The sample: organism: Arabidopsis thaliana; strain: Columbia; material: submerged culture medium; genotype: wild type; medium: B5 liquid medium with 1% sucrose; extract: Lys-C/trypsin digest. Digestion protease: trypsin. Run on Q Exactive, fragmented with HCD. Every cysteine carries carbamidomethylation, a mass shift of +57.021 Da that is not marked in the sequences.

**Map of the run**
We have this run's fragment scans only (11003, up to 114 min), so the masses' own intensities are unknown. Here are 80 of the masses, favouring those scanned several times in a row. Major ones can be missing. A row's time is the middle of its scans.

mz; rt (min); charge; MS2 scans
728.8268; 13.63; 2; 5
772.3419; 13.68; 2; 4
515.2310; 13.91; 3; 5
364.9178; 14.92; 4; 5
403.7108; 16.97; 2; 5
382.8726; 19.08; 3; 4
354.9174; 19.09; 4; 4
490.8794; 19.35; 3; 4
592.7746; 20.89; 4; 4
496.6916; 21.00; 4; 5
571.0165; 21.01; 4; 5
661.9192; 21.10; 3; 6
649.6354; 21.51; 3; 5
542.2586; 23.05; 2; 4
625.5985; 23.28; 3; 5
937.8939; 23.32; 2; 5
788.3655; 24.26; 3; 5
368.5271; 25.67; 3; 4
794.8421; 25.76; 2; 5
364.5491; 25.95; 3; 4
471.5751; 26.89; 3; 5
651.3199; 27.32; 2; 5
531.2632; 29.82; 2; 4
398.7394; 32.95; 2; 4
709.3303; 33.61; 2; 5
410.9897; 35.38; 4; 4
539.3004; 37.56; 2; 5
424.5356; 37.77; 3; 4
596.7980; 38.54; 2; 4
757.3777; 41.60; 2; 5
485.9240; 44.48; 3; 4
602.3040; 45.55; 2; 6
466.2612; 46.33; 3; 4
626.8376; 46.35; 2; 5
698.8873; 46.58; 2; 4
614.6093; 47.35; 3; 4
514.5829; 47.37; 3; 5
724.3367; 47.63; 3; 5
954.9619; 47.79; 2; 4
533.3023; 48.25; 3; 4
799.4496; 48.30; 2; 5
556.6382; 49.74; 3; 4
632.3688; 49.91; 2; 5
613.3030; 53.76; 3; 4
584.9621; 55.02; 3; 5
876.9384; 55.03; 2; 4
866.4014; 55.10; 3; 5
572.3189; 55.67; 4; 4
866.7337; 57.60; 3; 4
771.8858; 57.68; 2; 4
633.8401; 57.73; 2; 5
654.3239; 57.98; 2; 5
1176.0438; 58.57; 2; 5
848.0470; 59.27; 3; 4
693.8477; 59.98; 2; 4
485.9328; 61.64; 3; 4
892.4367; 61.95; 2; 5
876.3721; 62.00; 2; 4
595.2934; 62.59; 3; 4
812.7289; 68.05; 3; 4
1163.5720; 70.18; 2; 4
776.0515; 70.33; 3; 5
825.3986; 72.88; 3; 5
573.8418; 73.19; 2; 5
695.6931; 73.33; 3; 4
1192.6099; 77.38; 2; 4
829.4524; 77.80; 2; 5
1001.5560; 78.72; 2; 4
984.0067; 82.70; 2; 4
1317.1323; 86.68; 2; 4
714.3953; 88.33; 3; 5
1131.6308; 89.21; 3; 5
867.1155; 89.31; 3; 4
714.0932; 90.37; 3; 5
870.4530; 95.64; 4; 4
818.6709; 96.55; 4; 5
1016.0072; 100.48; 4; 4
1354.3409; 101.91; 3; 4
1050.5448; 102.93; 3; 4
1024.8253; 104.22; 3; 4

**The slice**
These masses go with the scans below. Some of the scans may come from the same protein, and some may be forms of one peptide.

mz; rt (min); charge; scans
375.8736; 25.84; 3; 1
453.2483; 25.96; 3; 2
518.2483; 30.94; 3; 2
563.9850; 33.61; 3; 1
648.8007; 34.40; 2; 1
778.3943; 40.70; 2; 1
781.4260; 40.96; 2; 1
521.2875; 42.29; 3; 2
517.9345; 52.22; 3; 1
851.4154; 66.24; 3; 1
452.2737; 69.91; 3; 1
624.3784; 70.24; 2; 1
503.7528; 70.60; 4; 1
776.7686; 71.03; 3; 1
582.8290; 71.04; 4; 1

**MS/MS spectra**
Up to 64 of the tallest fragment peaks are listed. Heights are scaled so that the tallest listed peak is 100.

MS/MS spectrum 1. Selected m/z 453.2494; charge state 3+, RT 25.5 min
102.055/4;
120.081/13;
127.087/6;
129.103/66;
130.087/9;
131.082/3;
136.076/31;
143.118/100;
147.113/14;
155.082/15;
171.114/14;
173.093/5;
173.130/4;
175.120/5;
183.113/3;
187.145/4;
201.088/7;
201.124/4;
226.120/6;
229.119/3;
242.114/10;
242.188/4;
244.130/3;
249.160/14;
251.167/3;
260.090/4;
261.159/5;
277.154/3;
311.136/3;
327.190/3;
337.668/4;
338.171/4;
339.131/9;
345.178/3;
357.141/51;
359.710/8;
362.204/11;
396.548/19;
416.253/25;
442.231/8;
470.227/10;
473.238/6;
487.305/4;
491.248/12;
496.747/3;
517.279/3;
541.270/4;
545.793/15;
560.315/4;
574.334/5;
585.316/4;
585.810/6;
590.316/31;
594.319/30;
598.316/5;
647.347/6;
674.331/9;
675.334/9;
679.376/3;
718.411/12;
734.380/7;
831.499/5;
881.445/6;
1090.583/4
Fragment matches:
  147.113 y1 +K
  261.159 y2 +N
  131.082 y2++
  362.204 y3 +T
  491.248 y4 +E
  590.316 y5 +V
  718.411 y6 +K
  359.710 y6++
  831.499 y7 +I
  416.253 y7++
  517.279 y9++ +SD
  1090.583 y10 +G
  545.793 y10++
  594.319 y11++ +P
  396.548 y11+++
  171.114 b2 +GI
  129.103 y1-H2O
  130.087 y1-NH3
  244.130 y2-NH3
  345.178 y3-NH3
  173.093 y3-NH3++
  473.238 y4-H2O
  585.316 y11-H2O++
  585.810 y11-NH3++
  143.118 a2
  679.376 precursor++
  127.087 int. PG-CO
  155.082 int. PG
  201.124 int. DI-CO
  229.119 int. DI
  242.114 int. PGS
  242.188 int. IK
  260.090 int. GSD
  357.141 int. PGSD
  470.227 int. PGSDI
  102.055 imm E
Rank 1: GIPGSDIKVETNK
ID confidence: 99%
From: BON domain-containing protein (PSPTO_4484, Q87WQ9, Pseudomonas syringae)
Probably co-isolated: YLAEFSSGAERK, 3+, precursor 453.23. Ions: b2 277.154, y5 560.315, y6 647.347, y7 734.380, y8 881.445

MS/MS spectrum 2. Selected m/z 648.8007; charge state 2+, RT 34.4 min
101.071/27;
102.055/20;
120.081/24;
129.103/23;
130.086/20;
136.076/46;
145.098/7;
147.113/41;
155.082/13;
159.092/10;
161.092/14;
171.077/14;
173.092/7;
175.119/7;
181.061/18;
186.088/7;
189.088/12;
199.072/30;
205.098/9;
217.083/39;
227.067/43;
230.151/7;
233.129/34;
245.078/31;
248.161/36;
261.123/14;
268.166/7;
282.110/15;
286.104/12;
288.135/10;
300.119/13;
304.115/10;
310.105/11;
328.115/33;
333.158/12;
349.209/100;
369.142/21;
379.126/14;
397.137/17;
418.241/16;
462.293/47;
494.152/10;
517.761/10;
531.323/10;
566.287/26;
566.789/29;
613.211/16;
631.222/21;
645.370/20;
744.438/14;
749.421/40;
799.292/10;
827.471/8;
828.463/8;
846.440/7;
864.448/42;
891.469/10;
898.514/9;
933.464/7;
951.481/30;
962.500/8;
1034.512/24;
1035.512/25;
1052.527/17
Fragment matches:
  147.113 y1 +K
  248.161 y2 +T
  349.209 y3 +T
  462.293 y4 +I
  749.421 y6 +TW
  864.448 y7 +D
  951.481 y8 +S
  1052.527 y9 +T
  245.078 b2 +ED
  129.103 y1-H2O
  130.086 y1-NH3
  230.151 y2-H2O
  846.440 y7-H2O
  933.464 y8-H2O
  1034.512 y9-H2O
  517.761 y9-H2O++
  227.067 b2-H2O
  328.115 b3-H2O
  631.222 b6-H2O
  102.055 a1
  217.083 a2
  161.092 int. TS-CO
  171.077 int. TS-H2O
  189.088 int. TS
  286.104 int. DTS-H2O
  288.135 int. TW
  304.115 int. DTS
  159.092 imm W
  1035.512 y9-H2O M+1
Rank 1: EDTSDTWITTK
ID confidence: 99%
From: BON domain-containing protein (PSPTO_4484, Q87WQ9, Pseudomonas syringae)

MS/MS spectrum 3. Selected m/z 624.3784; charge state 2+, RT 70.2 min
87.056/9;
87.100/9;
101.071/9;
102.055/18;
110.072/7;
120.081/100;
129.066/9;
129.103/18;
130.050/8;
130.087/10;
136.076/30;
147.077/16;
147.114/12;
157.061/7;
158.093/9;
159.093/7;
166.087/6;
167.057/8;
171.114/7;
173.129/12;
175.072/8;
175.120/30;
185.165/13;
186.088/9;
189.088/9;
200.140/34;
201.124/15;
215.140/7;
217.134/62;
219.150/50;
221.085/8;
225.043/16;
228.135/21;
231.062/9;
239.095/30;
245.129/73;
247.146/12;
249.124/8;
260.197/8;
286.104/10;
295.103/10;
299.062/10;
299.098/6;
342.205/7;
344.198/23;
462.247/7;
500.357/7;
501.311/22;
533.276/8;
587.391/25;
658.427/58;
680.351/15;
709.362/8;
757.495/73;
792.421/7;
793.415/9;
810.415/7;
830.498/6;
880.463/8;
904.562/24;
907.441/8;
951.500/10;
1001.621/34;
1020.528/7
Fragment matches:
  175.120 y1 +R
  500.357 y4 +VLI
  587.391 y5 +S
  658.427 y6 +A
  757.495 y7 +V
  904.562 y8 +F
  1001.621 y9 +P
  501.311 y9++
  247.146 b2 +FV
  344.198 b3 +P
  158.093 y1-NH3
  219.150 a2
  171.114 int. VA
  217.134 int. PF-CO
  245.129 int. PF
  120.081 imm F
Rank 1: FVPFVASVLIR
ID confidence: 99%
From: Bifunctional TENA-E protein (TENA_E, Q9ASY9, Arabidopsis thaliana)

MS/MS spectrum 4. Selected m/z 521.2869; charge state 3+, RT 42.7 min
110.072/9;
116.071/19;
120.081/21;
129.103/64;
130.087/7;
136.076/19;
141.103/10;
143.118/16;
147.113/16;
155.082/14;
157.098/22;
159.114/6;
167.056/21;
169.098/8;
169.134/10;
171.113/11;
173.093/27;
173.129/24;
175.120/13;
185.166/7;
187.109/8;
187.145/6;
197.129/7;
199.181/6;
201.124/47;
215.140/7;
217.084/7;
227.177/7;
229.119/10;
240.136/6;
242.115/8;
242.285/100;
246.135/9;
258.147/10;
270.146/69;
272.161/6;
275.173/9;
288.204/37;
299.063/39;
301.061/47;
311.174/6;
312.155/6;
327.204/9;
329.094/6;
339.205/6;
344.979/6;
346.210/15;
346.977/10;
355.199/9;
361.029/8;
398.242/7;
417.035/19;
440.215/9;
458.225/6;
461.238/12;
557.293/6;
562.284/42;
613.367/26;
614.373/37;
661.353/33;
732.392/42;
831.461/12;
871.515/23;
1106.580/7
Fragment matches:
  147.113 y1 +K
  275.173 y2 +Q
  346.210 y3 +A
  461.238 y4 +D
  562.284 y5 +T
  661.353 y6 +V
  732.392 y7 +A
  831.461 y8 +V
  1106.580 y11 +SST
  157.098 b2 +GV
  130.087 y1-NH3
  258.147 y2-NH3
  129.103 a2
  272.161 int. TVA
Rank 1: GVVSLSSTVAVTDAQK
ID confidence: 99%
From: BON domain-containing protein (PSPTO_4484, Q87WQ9, Pseudomonas syringae)

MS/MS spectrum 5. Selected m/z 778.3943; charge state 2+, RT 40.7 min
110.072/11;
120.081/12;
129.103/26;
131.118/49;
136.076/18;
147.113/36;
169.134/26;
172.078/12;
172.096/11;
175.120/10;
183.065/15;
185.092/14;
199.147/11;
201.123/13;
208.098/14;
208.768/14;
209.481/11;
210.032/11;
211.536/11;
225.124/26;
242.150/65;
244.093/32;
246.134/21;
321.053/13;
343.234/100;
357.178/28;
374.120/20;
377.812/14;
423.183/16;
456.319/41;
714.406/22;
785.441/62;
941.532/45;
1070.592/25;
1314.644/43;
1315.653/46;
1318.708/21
Fragment matches:
  147.113 y1 +K
  343.234 y3 +PV
  456.319 y4 +L
  714.406 y6 +EE
  785.441 y7 +A
  941.532 y9 +GV
  1314.644 y12 +DEE
  242.150 b2 +LQ
  357.178 b3 +D
  129.103 y1-H2O
  225.124 b2-NH3
  244.093 int. QD
  374.120 int. DEE
  1315.653 y12 M+1
Rank 1: LQDEEGVAEELPVK
ID confidence: 99%
From: Type VI secretion system contractile sheath small subunit (PSPTO_5433, Q87U75, Pseudomonas syringae)

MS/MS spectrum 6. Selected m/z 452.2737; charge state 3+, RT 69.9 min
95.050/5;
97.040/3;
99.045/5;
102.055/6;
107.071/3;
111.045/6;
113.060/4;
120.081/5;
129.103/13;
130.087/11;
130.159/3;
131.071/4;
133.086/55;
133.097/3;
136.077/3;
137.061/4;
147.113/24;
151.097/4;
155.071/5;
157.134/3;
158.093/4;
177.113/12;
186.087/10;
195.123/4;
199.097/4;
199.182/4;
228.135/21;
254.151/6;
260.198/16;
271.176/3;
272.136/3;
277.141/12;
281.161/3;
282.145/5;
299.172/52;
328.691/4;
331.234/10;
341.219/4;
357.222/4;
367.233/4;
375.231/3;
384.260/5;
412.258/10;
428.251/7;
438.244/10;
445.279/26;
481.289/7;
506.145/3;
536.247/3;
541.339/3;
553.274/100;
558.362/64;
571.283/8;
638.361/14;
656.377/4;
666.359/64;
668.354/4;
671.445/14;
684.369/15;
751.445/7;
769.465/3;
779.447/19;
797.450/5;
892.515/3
Fragment matches:
  147.113 y1 +K
  260.198 y2 +I
  331.234 y3 +A
  445.279 y4 +N
  558.362 y5 +L
  671.445 y6 +I
  571.283 b5
  684.369 b6 +L
  797.450 b7 +I
  129.103 y1-H2O
  130.087 y1-NH3
  428.251 y4-NH3
  541.339 y5-NH3
  384.260 y7-NH3++
  282.145 b3-H2O
  438.244 b4-H2O
  553.274 b5-H2O
  277.141 b5-H2O++
  666.359 b6-H2O
  779.447 b7-H2O
  102.055 a1
  656.377 a6
  158.093 int. NA-CO
  186.087 int. NA
  228.135 int. LN
  272.136 int. RD
  299.172 int. LNA
  341.219 int. ILN
  412.258 int. ILNA
Rank 1: EGIRDLILNAIK
ID confidence: 99%
From: Putative NADPH dependent mannose 6-phosphate reductase (Q8LBG6, Arabidopsis thaliana)

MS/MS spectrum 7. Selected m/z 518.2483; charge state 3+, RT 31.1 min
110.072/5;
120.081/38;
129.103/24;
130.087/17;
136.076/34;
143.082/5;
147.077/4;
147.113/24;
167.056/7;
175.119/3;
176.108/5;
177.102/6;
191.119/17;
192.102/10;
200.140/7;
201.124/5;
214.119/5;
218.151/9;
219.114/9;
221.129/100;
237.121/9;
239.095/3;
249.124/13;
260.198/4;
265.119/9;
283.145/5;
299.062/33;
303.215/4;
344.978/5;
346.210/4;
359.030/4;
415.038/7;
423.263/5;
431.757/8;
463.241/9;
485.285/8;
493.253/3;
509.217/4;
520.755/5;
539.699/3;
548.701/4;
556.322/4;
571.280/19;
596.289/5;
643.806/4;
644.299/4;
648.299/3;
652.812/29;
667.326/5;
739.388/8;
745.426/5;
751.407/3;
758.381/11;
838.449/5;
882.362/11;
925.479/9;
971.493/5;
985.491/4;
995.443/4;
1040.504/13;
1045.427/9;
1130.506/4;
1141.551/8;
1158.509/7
Fragment matches:
  147.113 y1 +K
  260.198 y2 +I
  423.263 y3 +Y
  751.407 y6 +GRD
  838.449 y7 +S
  925.479 y8 +S
  463.241 y8++
  1040.504 y9 +D
  520.755 y9++
  1141.551 y10 +T
  571.280 y10++
  652.812 y11++ +Y
  249.124 b2 +TF
  129.103 y1-H2O
  130.087 y1-NH3
  643.806 y11-H2O++
  644.299 y11-NH3++
  221.129 a2
  265.119 int. YT
  120.081 imm F
  136.076 imm Y
Rank 1: TFYTDSSGRDYIK
ID confidence: 99%
From: Probable alpha-mannosidase At5g13980 (At5g13980, Q8LPJ3, Arabidopsis thaliana)

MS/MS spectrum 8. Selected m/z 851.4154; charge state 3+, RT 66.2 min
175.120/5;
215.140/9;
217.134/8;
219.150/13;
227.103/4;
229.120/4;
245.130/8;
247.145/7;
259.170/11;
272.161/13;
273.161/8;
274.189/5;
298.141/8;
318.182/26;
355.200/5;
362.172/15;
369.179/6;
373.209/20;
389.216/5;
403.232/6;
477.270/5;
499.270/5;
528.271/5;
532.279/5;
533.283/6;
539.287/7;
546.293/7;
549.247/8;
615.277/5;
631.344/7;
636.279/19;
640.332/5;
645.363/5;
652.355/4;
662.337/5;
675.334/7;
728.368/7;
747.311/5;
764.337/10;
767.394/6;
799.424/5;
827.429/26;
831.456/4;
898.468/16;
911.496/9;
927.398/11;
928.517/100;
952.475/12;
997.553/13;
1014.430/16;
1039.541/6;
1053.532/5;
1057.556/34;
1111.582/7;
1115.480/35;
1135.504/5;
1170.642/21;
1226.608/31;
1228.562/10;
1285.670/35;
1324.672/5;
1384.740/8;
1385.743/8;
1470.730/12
Fragment matches: none made
Rank 1: not identified
Part of the spectrum fits: AVFVDLEPTVIDEVR, 2+, precursor 851.45. Ions: y1 175.120, y2 274.189, b3 318.182, y3 403.232, b5 532.279, y5 631.344, b6 645.363, y7 831.456, y9 1057.556, y10 1170.642, y11 1285.670, y12 1384.740

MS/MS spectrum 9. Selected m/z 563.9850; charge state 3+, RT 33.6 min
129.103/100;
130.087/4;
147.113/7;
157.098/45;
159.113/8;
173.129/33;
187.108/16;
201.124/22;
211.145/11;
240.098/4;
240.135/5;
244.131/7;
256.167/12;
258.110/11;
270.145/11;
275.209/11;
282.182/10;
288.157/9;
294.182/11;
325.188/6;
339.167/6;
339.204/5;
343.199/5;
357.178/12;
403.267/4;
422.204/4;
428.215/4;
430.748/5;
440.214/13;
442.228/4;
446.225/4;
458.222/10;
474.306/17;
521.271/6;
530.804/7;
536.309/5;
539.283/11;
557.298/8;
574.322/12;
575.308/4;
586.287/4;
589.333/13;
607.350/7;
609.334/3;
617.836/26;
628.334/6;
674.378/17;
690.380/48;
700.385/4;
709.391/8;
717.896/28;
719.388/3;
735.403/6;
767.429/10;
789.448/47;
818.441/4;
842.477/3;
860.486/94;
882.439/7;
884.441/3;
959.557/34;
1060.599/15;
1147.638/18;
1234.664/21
Relative to scan 4, this peptide measures about 128.09 Da heavier. The peaks in common include that scan's b2 and y1. Moved by the same mass: scan 4's y2 to 403.267 (y3 here), y3 to 474.306 (y4 here), y4 to 589.333 (y5 here), y5 to 690.380 (y6 here), y6 to 789.448 (y7 here).
Fragment matches:
  147.113 y1 +K
  275.209 y2 +K
  403.267 y3 +Q
  474.306 y4 +A
  589.333 y5 +D
  690.380 y6 +T
  789.448 y7 +V
  860.486 y8 +A
  430.748 y8++
  959.557 y9 +V
  1060.599 y10 +T
  530.804 y10++
  1147.638 y11 +S
  574.322 y11++
  1234.664 y12 +S
  617.836 y12++
  674.378 y13++ +L
  717.896 y14++ +S
  767.429 y15++ +V
  157.098 b2 +GV
  256.167 b3 +V
  343.199 b4 +S
  130.087 y1-NH3
  842.477 y8-H2O
  325.188 b4-H2O
  129.103 a2
  159.113 int. VS-CO
  173.129 int. SL-CO
  187.108 int. VS
  201.124 int. SL
  270.145 int. SLS-H2O
  288.157 int. SLS
Rank 1: GVVSLSSTVAVTDAQKK
ID confidence: 99%
From: BON domain-containing protein (PSPTO_4484, Q87WQ9, Pseudomonas syringae)
Probably co-isolated: SGVM[Oxidation]QALEFK, 2+, precursor 563.28. Ions: b3 244.131, y2 294.182, y4 536.309, y5 607.350, y6 735.403, y7 882.439

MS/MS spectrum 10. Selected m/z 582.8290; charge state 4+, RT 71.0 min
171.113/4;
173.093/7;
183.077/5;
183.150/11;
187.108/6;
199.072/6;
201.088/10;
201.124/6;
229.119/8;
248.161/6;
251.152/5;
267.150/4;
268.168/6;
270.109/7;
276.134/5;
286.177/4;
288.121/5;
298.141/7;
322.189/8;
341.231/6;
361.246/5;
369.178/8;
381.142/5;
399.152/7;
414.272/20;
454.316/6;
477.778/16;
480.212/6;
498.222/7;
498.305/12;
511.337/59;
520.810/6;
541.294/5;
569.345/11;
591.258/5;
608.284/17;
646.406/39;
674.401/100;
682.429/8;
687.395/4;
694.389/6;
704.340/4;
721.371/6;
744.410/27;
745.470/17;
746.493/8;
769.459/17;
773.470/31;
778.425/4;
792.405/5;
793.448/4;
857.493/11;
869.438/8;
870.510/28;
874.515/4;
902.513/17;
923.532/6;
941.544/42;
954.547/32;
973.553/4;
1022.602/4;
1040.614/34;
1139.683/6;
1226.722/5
Fragment matches:
  248.161 y2 +TK
  361.246 y3 +L
  498.305 y4 +H
  569.345 y5 +A
  682.429 y6 +L
  769.459 y7 +S
  870.510 y8 +T
  941.544 y9 +A
  1040.614 y10 +V
  520.810 y10++
  1139.683 y11 +V
  1226.722 y12 +S
  778.425 y15++ +EAE
  341.231 b3 +RLA
  454.316 b4 +I
  511.337 b5 +G
  674.401 b6 +Y
  773.470 b7 +V
  902.513 b8 +E
  973.553 b9 +A
  694.389 b13++
  923.532 y9-H2O
  1022.602 y10-H2O
  646.406 a6
  745.470 a7
  874.515 a8
  171.113 int. IG
  173.093 int. AT
  183.077 int. EA-H2O
  187.108 int. SV
  201.088 int. EA
  201.124 int. SL
  229.119 int. VE
  251.152 int. HL
  268.168 int. SVV-H2O
  270.109 int. AES-H2O
  286.177 int. SVV
  288.121 int. AES
  322.189 int. LAH
Rank 1: RLAIGYVEAESVVATSLAHLTK
ID confidence: 99%
From: Probable alpha-mannosidase At5g13980 (At5g13980, Q8LPJ3, Arabidopsis thaliana)
Probably co-isolated: FAFQNLAPLGCLPAVK, 3+, precursor 582.65. Ions: y4 414.272, b5 608.284, b6 721.371, y7 744.410, b7 792.405, y8 857.493, y9 954.547

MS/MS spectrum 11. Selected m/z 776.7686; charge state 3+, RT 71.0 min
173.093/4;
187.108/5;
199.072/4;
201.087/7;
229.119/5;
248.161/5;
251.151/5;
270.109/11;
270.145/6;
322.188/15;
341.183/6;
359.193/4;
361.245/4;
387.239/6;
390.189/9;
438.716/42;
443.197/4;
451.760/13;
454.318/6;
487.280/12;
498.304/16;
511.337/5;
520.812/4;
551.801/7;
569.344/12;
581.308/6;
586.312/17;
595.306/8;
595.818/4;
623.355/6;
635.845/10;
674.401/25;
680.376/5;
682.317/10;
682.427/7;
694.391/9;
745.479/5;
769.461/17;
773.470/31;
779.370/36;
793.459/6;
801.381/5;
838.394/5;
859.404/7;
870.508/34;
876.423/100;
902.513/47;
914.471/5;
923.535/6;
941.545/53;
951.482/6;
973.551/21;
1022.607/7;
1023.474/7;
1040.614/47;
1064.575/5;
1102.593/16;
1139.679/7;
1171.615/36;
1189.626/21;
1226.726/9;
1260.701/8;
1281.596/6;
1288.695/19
The same neutral mass as scan 10, in a different charge state and at about the same time. The peaks in common include that scan's y6, y7, y8, y9, y10, y10++, y11 and y12.
Fragment matches:
  248.161 y2 +TK
  361.245 y3 +L
  498.304 y4 +H
  569.344 y5 +A
  682.427 y6 +L
  769.461 y7 +S
  870.508 y8 +T
  941.545 y9 +A
  1040.614 y10 +V
  520.812 y10++
  1139.679 y11 +V
  1226.726 y12 +S
  454.318 b4
  511.337 b5 +G
  674.401 b6 +Y
  773.470 b7 +V
  387.239 b7++
  902.513 b8 +E
  451.760 b8++
  973.551 b9 +A
  487.280 b9++
  1102.593 b10 +E
  551.801 b10++
  1189.626 b11 +S
  1288.695 b12 +V
  694.391 b13++ +V
  923.535 y9-H2O
  1022.607 y10-H2O
  1171.615 b11-H2O
  586.312 b11-H2O++
  635.845 b12-H2O++
  745.479 a7
  1260.701 a12
  173.093 int. AT
  201.087 int. EA
  229.119 int. VE
  251.151 int. HL
Rank 1: RLAIGYVEAESVVATSLAHLTK
ID confidence: 99%
From: Probable alpha-mannosidase At5g13980 (At5g13980, Q8LPJ3, Arabidopsis thaliana)
Probably co-isolated: VSTAIDMTLIGNSFPPSSGEFR, 3+, precursor 776.05. Ions: b2 187.108, y2 322.188, b4 359.193, y6 682.317, y7 779.370, y8 876.423, y12 1281.596

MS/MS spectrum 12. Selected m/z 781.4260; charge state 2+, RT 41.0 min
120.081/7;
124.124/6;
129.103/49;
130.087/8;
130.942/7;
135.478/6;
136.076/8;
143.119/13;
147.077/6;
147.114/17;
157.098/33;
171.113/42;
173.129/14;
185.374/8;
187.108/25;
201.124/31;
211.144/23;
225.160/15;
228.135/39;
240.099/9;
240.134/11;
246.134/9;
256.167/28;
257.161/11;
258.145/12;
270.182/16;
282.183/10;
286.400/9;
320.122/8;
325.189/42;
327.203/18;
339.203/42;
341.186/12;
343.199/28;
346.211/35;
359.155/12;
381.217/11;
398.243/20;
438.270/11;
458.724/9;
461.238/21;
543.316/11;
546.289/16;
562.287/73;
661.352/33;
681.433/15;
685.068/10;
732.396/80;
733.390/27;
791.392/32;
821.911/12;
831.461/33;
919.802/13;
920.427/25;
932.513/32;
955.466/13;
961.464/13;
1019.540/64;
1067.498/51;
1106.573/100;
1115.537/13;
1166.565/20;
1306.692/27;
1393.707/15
The same neutral mass as scan 4, at another charge, but 2 min earlier. Shared peaks include that scan's y1, y3, y4, y5, y6, y7, y8 and y11.
Fragment matches:
  147.114 y1 +K
  346.211 y3 +AQ
  461.238 y4 +D
  562.287 y5 +T
  661.352 y6 +V
  732.396 y7 +A
  831.461 y8 +V
  932.513 y9 +T
  1019.540 y10 +S
  1106.573 y11 +S
  1306.692 y13 +SL
  157.098 b2 +GV
  256.167 b3 +V
  343.199 b4 +S
  543.316 b6 +LS
  130.087 y1-NH3
  257.161 y2-H2O
  258.145 y2-NH3
  325.189 b4-H2O
  438.270 b5-H2O
  129.103 a2
  173.129 int. SL-CO
  187.108 int. VS
  201.124 int. SL
Rank 1: GVVSLSSTVAVTDAQK
ID confidence: 99%
From: BON domain-containing protein (PSPTO_4484, Q87WQ9, Pseudomonas syringae)
Probably co-isolated: AVVQVFEGTSGIDNK, 2+, precursor 782.40. Ions: b2 171.113, b3 270.182, b4 398.243, y5 546.289, y8 791.392, y13 1393.707

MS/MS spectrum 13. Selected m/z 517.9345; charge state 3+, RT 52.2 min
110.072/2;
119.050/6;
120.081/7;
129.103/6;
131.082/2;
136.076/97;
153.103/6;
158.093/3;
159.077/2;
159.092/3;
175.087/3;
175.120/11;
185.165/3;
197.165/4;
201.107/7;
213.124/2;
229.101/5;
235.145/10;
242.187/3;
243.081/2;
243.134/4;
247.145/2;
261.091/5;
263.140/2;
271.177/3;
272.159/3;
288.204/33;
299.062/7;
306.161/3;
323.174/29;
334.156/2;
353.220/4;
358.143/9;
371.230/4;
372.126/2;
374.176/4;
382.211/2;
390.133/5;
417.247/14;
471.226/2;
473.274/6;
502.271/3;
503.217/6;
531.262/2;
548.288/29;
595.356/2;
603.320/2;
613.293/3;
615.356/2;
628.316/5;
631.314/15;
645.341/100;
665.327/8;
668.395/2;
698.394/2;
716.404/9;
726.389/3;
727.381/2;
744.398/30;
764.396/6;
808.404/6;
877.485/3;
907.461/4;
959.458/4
Fragment matches:
  175.120 y1 +R
  288.204 y2 +I
  417.247 y3 +E
  548.288 y4 +M
  645.341 y5 +P
  323.174 y5++
  808.404 y6 +Y
  242.187 b2 +KL
  371.230 b3 +E
  502.271 b4 +M
  631.314 b5 +E
  744.398 b6 +L
  907.461 b7 +Y
  158.093 y1-NH3
  271.177 y2-NH3
  531.262 y4-NH3
  628.316 y5-NH3
  353.220 b3-H2O
  726.389 b6-H2O
  603.320 a5
  716.404 a6
  201.107 int. PM-CO
  229.101 int. PM
  243.081 int. EM-H2O
  243.134 int. LE
  261.091 int. EM
  358.143 int. PME
  372.126 int. EME-H2O
  374.176 int. LEM
  390.133 int. EME
  471.226 int. PMEI
  503.217 int. LEME
  136.076 imm Y
Rank 1: KLEMELYPMEIR
ID confidence: 99%
From: Probable alpha-mannosidase At5g13980 (At5g13980, Q8LPJ3, Arabidopsis thaliana)
Probably co-isolated: SALVDFDLR, 2+, precursor 518.28. Ions: b2 159.077, b3 272.159, y5 665.327, y6 764.396, y7 877.485

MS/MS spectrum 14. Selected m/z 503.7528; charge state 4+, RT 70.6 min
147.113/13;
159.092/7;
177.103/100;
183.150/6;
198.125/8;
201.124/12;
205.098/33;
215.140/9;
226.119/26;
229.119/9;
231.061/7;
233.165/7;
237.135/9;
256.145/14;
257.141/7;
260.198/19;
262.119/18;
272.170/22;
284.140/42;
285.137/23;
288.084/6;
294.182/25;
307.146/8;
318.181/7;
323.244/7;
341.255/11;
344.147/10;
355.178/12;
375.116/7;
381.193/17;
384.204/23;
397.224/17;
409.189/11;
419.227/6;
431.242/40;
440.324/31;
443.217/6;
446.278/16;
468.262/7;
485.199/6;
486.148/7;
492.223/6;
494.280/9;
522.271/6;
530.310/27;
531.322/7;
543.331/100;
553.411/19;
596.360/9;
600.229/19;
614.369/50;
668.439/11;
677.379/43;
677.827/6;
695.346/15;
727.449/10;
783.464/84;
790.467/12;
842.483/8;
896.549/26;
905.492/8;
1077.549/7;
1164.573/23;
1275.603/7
Fragment matches:
  147.113 y1 +K
  294.182 y2 +F
  431.242 y3 +H
  530.310 y4 +V
  677.379 y5 +F
  790.467 y6 +L
  905.492 y7 +D
  1077.549 y9 +GD
  1164.573 y10 +S
  695.346 y12++ +PQ
  205.098 b2 +GF
  262.119 b3 +G
  409.189 b4 +F
  522.271 b5 +I
  1275.603 y11-NH3
  177.103 a2
  381.193 a4
  494.280 a5
  288.084 int. GDD
  318.181 int. GFI
  344.147 int. DDL
  375.116 int. SGDD
  384.204 int. FVH
  419.227 int. GFIT
  485.199 int. PQSGD
  600.229 int. PQSGDD
Rank 1: GFGFITPQSGDDLFVHFK
ID confidence: 99%
From: Cold shock protein CapB (capB, P0A105, Pseudomonas syringae)

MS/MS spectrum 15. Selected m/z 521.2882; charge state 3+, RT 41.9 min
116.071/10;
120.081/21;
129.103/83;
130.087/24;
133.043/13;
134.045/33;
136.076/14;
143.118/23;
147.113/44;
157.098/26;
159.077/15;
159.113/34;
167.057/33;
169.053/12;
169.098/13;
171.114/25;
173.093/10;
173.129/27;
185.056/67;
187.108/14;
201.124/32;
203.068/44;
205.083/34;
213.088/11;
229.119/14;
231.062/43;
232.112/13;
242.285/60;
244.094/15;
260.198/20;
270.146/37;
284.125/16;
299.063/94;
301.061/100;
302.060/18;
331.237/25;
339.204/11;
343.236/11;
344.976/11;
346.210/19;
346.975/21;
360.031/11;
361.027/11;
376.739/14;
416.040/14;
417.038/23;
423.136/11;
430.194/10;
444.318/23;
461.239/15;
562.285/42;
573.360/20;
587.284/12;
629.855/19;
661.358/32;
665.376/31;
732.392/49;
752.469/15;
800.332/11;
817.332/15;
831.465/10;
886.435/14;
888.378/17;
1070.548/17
The same precursor as scan 4. Shared peaks include scan 4's b2, y1, y3, y4, y5, y6, y7 and y8.
Fragment matches:
  147.113 y1 +K
  346.210 y3 +AQ
  461.239 y4 +D
  562.285 y5 +T
  661.358 y6 +V
  732.392 y7 +A
  831.465 y8 +V
  157.098 b2 +GV
  130.087 y1-NH3
  129.103 a2
Rank 1: GVVSLSSTVAVTDAQK
ID confidence: 99%
From: BON domain-containing protein (PSPTO_4484, Q87WQ9, Pseudomonas syringae)

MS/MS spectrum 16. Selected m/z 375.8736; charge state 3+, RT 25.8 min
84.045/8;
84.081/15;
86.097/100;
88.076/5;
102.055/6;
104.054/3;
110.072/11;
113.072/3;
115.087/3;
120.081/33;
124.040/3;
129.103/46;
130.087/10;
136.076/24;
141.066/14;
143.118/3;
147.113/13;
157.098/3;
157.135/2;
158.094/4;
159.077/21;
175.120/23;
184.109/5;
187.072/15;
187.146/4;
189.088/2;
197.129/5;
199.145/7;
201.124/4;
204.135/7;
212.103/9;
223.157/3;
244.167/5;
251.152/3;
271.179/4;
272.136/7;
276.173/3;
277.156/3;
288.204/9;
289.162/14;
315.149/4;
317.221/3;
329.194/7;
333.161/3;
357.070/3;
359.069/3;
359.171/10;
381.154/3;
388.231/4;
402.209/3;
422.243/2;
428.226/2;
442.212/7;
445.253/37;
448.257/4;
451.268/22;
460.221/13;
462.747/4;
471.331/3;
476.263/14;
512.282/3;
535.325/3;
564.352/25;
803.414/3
Fragment matches:
  147.113 y1 +K
  317.221 y3 +GL
  448.257 y4 +M
  251.152 b2 +HI
  129.103 y1-H2O
  130.087 y1-NH3
  223.157 a2
  84.045 imm E-H2O
  84.081 imm K-NH3
  86.097 imm L/I
  102.055 imm E
  104.054 imm M
  110.072 imm H
Rank 1: HIVEAGAMGLK
ID confidence: 40%
From: Urease (URE, Q9SR52, Arabidopsis thaliana), if the peptide is right

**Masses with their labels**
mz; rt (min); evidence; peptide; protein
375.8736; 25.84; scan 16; HIVEAGAMGLK (only a guess); URE, if the peptide is right
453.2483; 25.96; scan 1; GIPGSDIKVETNK; BON domain-containing protein (Q87WQ9)
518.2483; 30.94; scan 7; TFYTDSSGRDYIK; At5g13980
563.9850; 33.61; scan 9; GVVSLSSTVAVTDAQKK; BON domain-containing protein (Q87WQ9)
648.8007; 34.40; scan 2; EDTSDTWITTK; BON domain-containing protein (Q87WQ9)
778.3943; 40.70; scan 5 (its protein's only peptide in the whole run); LQDEEGVAEELPVK; Type VI secretion system contractile sheath small subunit (Q87U75) (rests on one peptide)
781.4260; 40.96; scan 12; GVVSLSSTVAVTDAQK; BON domain-containing protein (Q87WQ9)
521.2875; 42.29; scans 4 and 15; GVVSLSSTVAVTDAQK; BON domain-containing protein (Q87WQ9)
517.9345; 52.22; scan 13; KLEMELYPMEIR; At5g13980
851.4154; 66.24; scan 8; unlabelled; -
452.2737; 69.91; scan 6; EGIRDLILNAIK; Putative NADPH dependent mannose 6-phosphate reductase (Q8LBG6)
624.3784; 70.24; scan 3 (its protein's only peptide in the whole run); FVPFVASVLIR; TENA_E (rests on one peptide)
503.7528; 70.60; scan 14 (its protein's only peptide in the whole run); GFGFITPQSGDDLFVHFK; capB (rests on one peptide)
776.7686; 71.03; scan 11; RLAIGYVEAESVVATSLAHLTK; At5g13980
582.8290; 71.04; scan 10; RLAIGYVEAESVVATSLAHLTK; At5g13980

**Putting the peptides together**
- Scans 1, 2, 4, 9, 12 and 15: 4 peptides of BON domain-containing protein (PSPTO_4484, Q87WQ9, Pseudomonas syringae). These scans cover residues 45-55 and 65-94 of its 117 residues.
- Scans 7, 10, 11 and 13: 3 peptides of Probable alpha-mannosidase At5g13980 (At5g13980, Q8LPJ3, Arabidopsis thaliana). These scans cover residues 428-449, 735-747 and 993-1004 of its 1024 residues.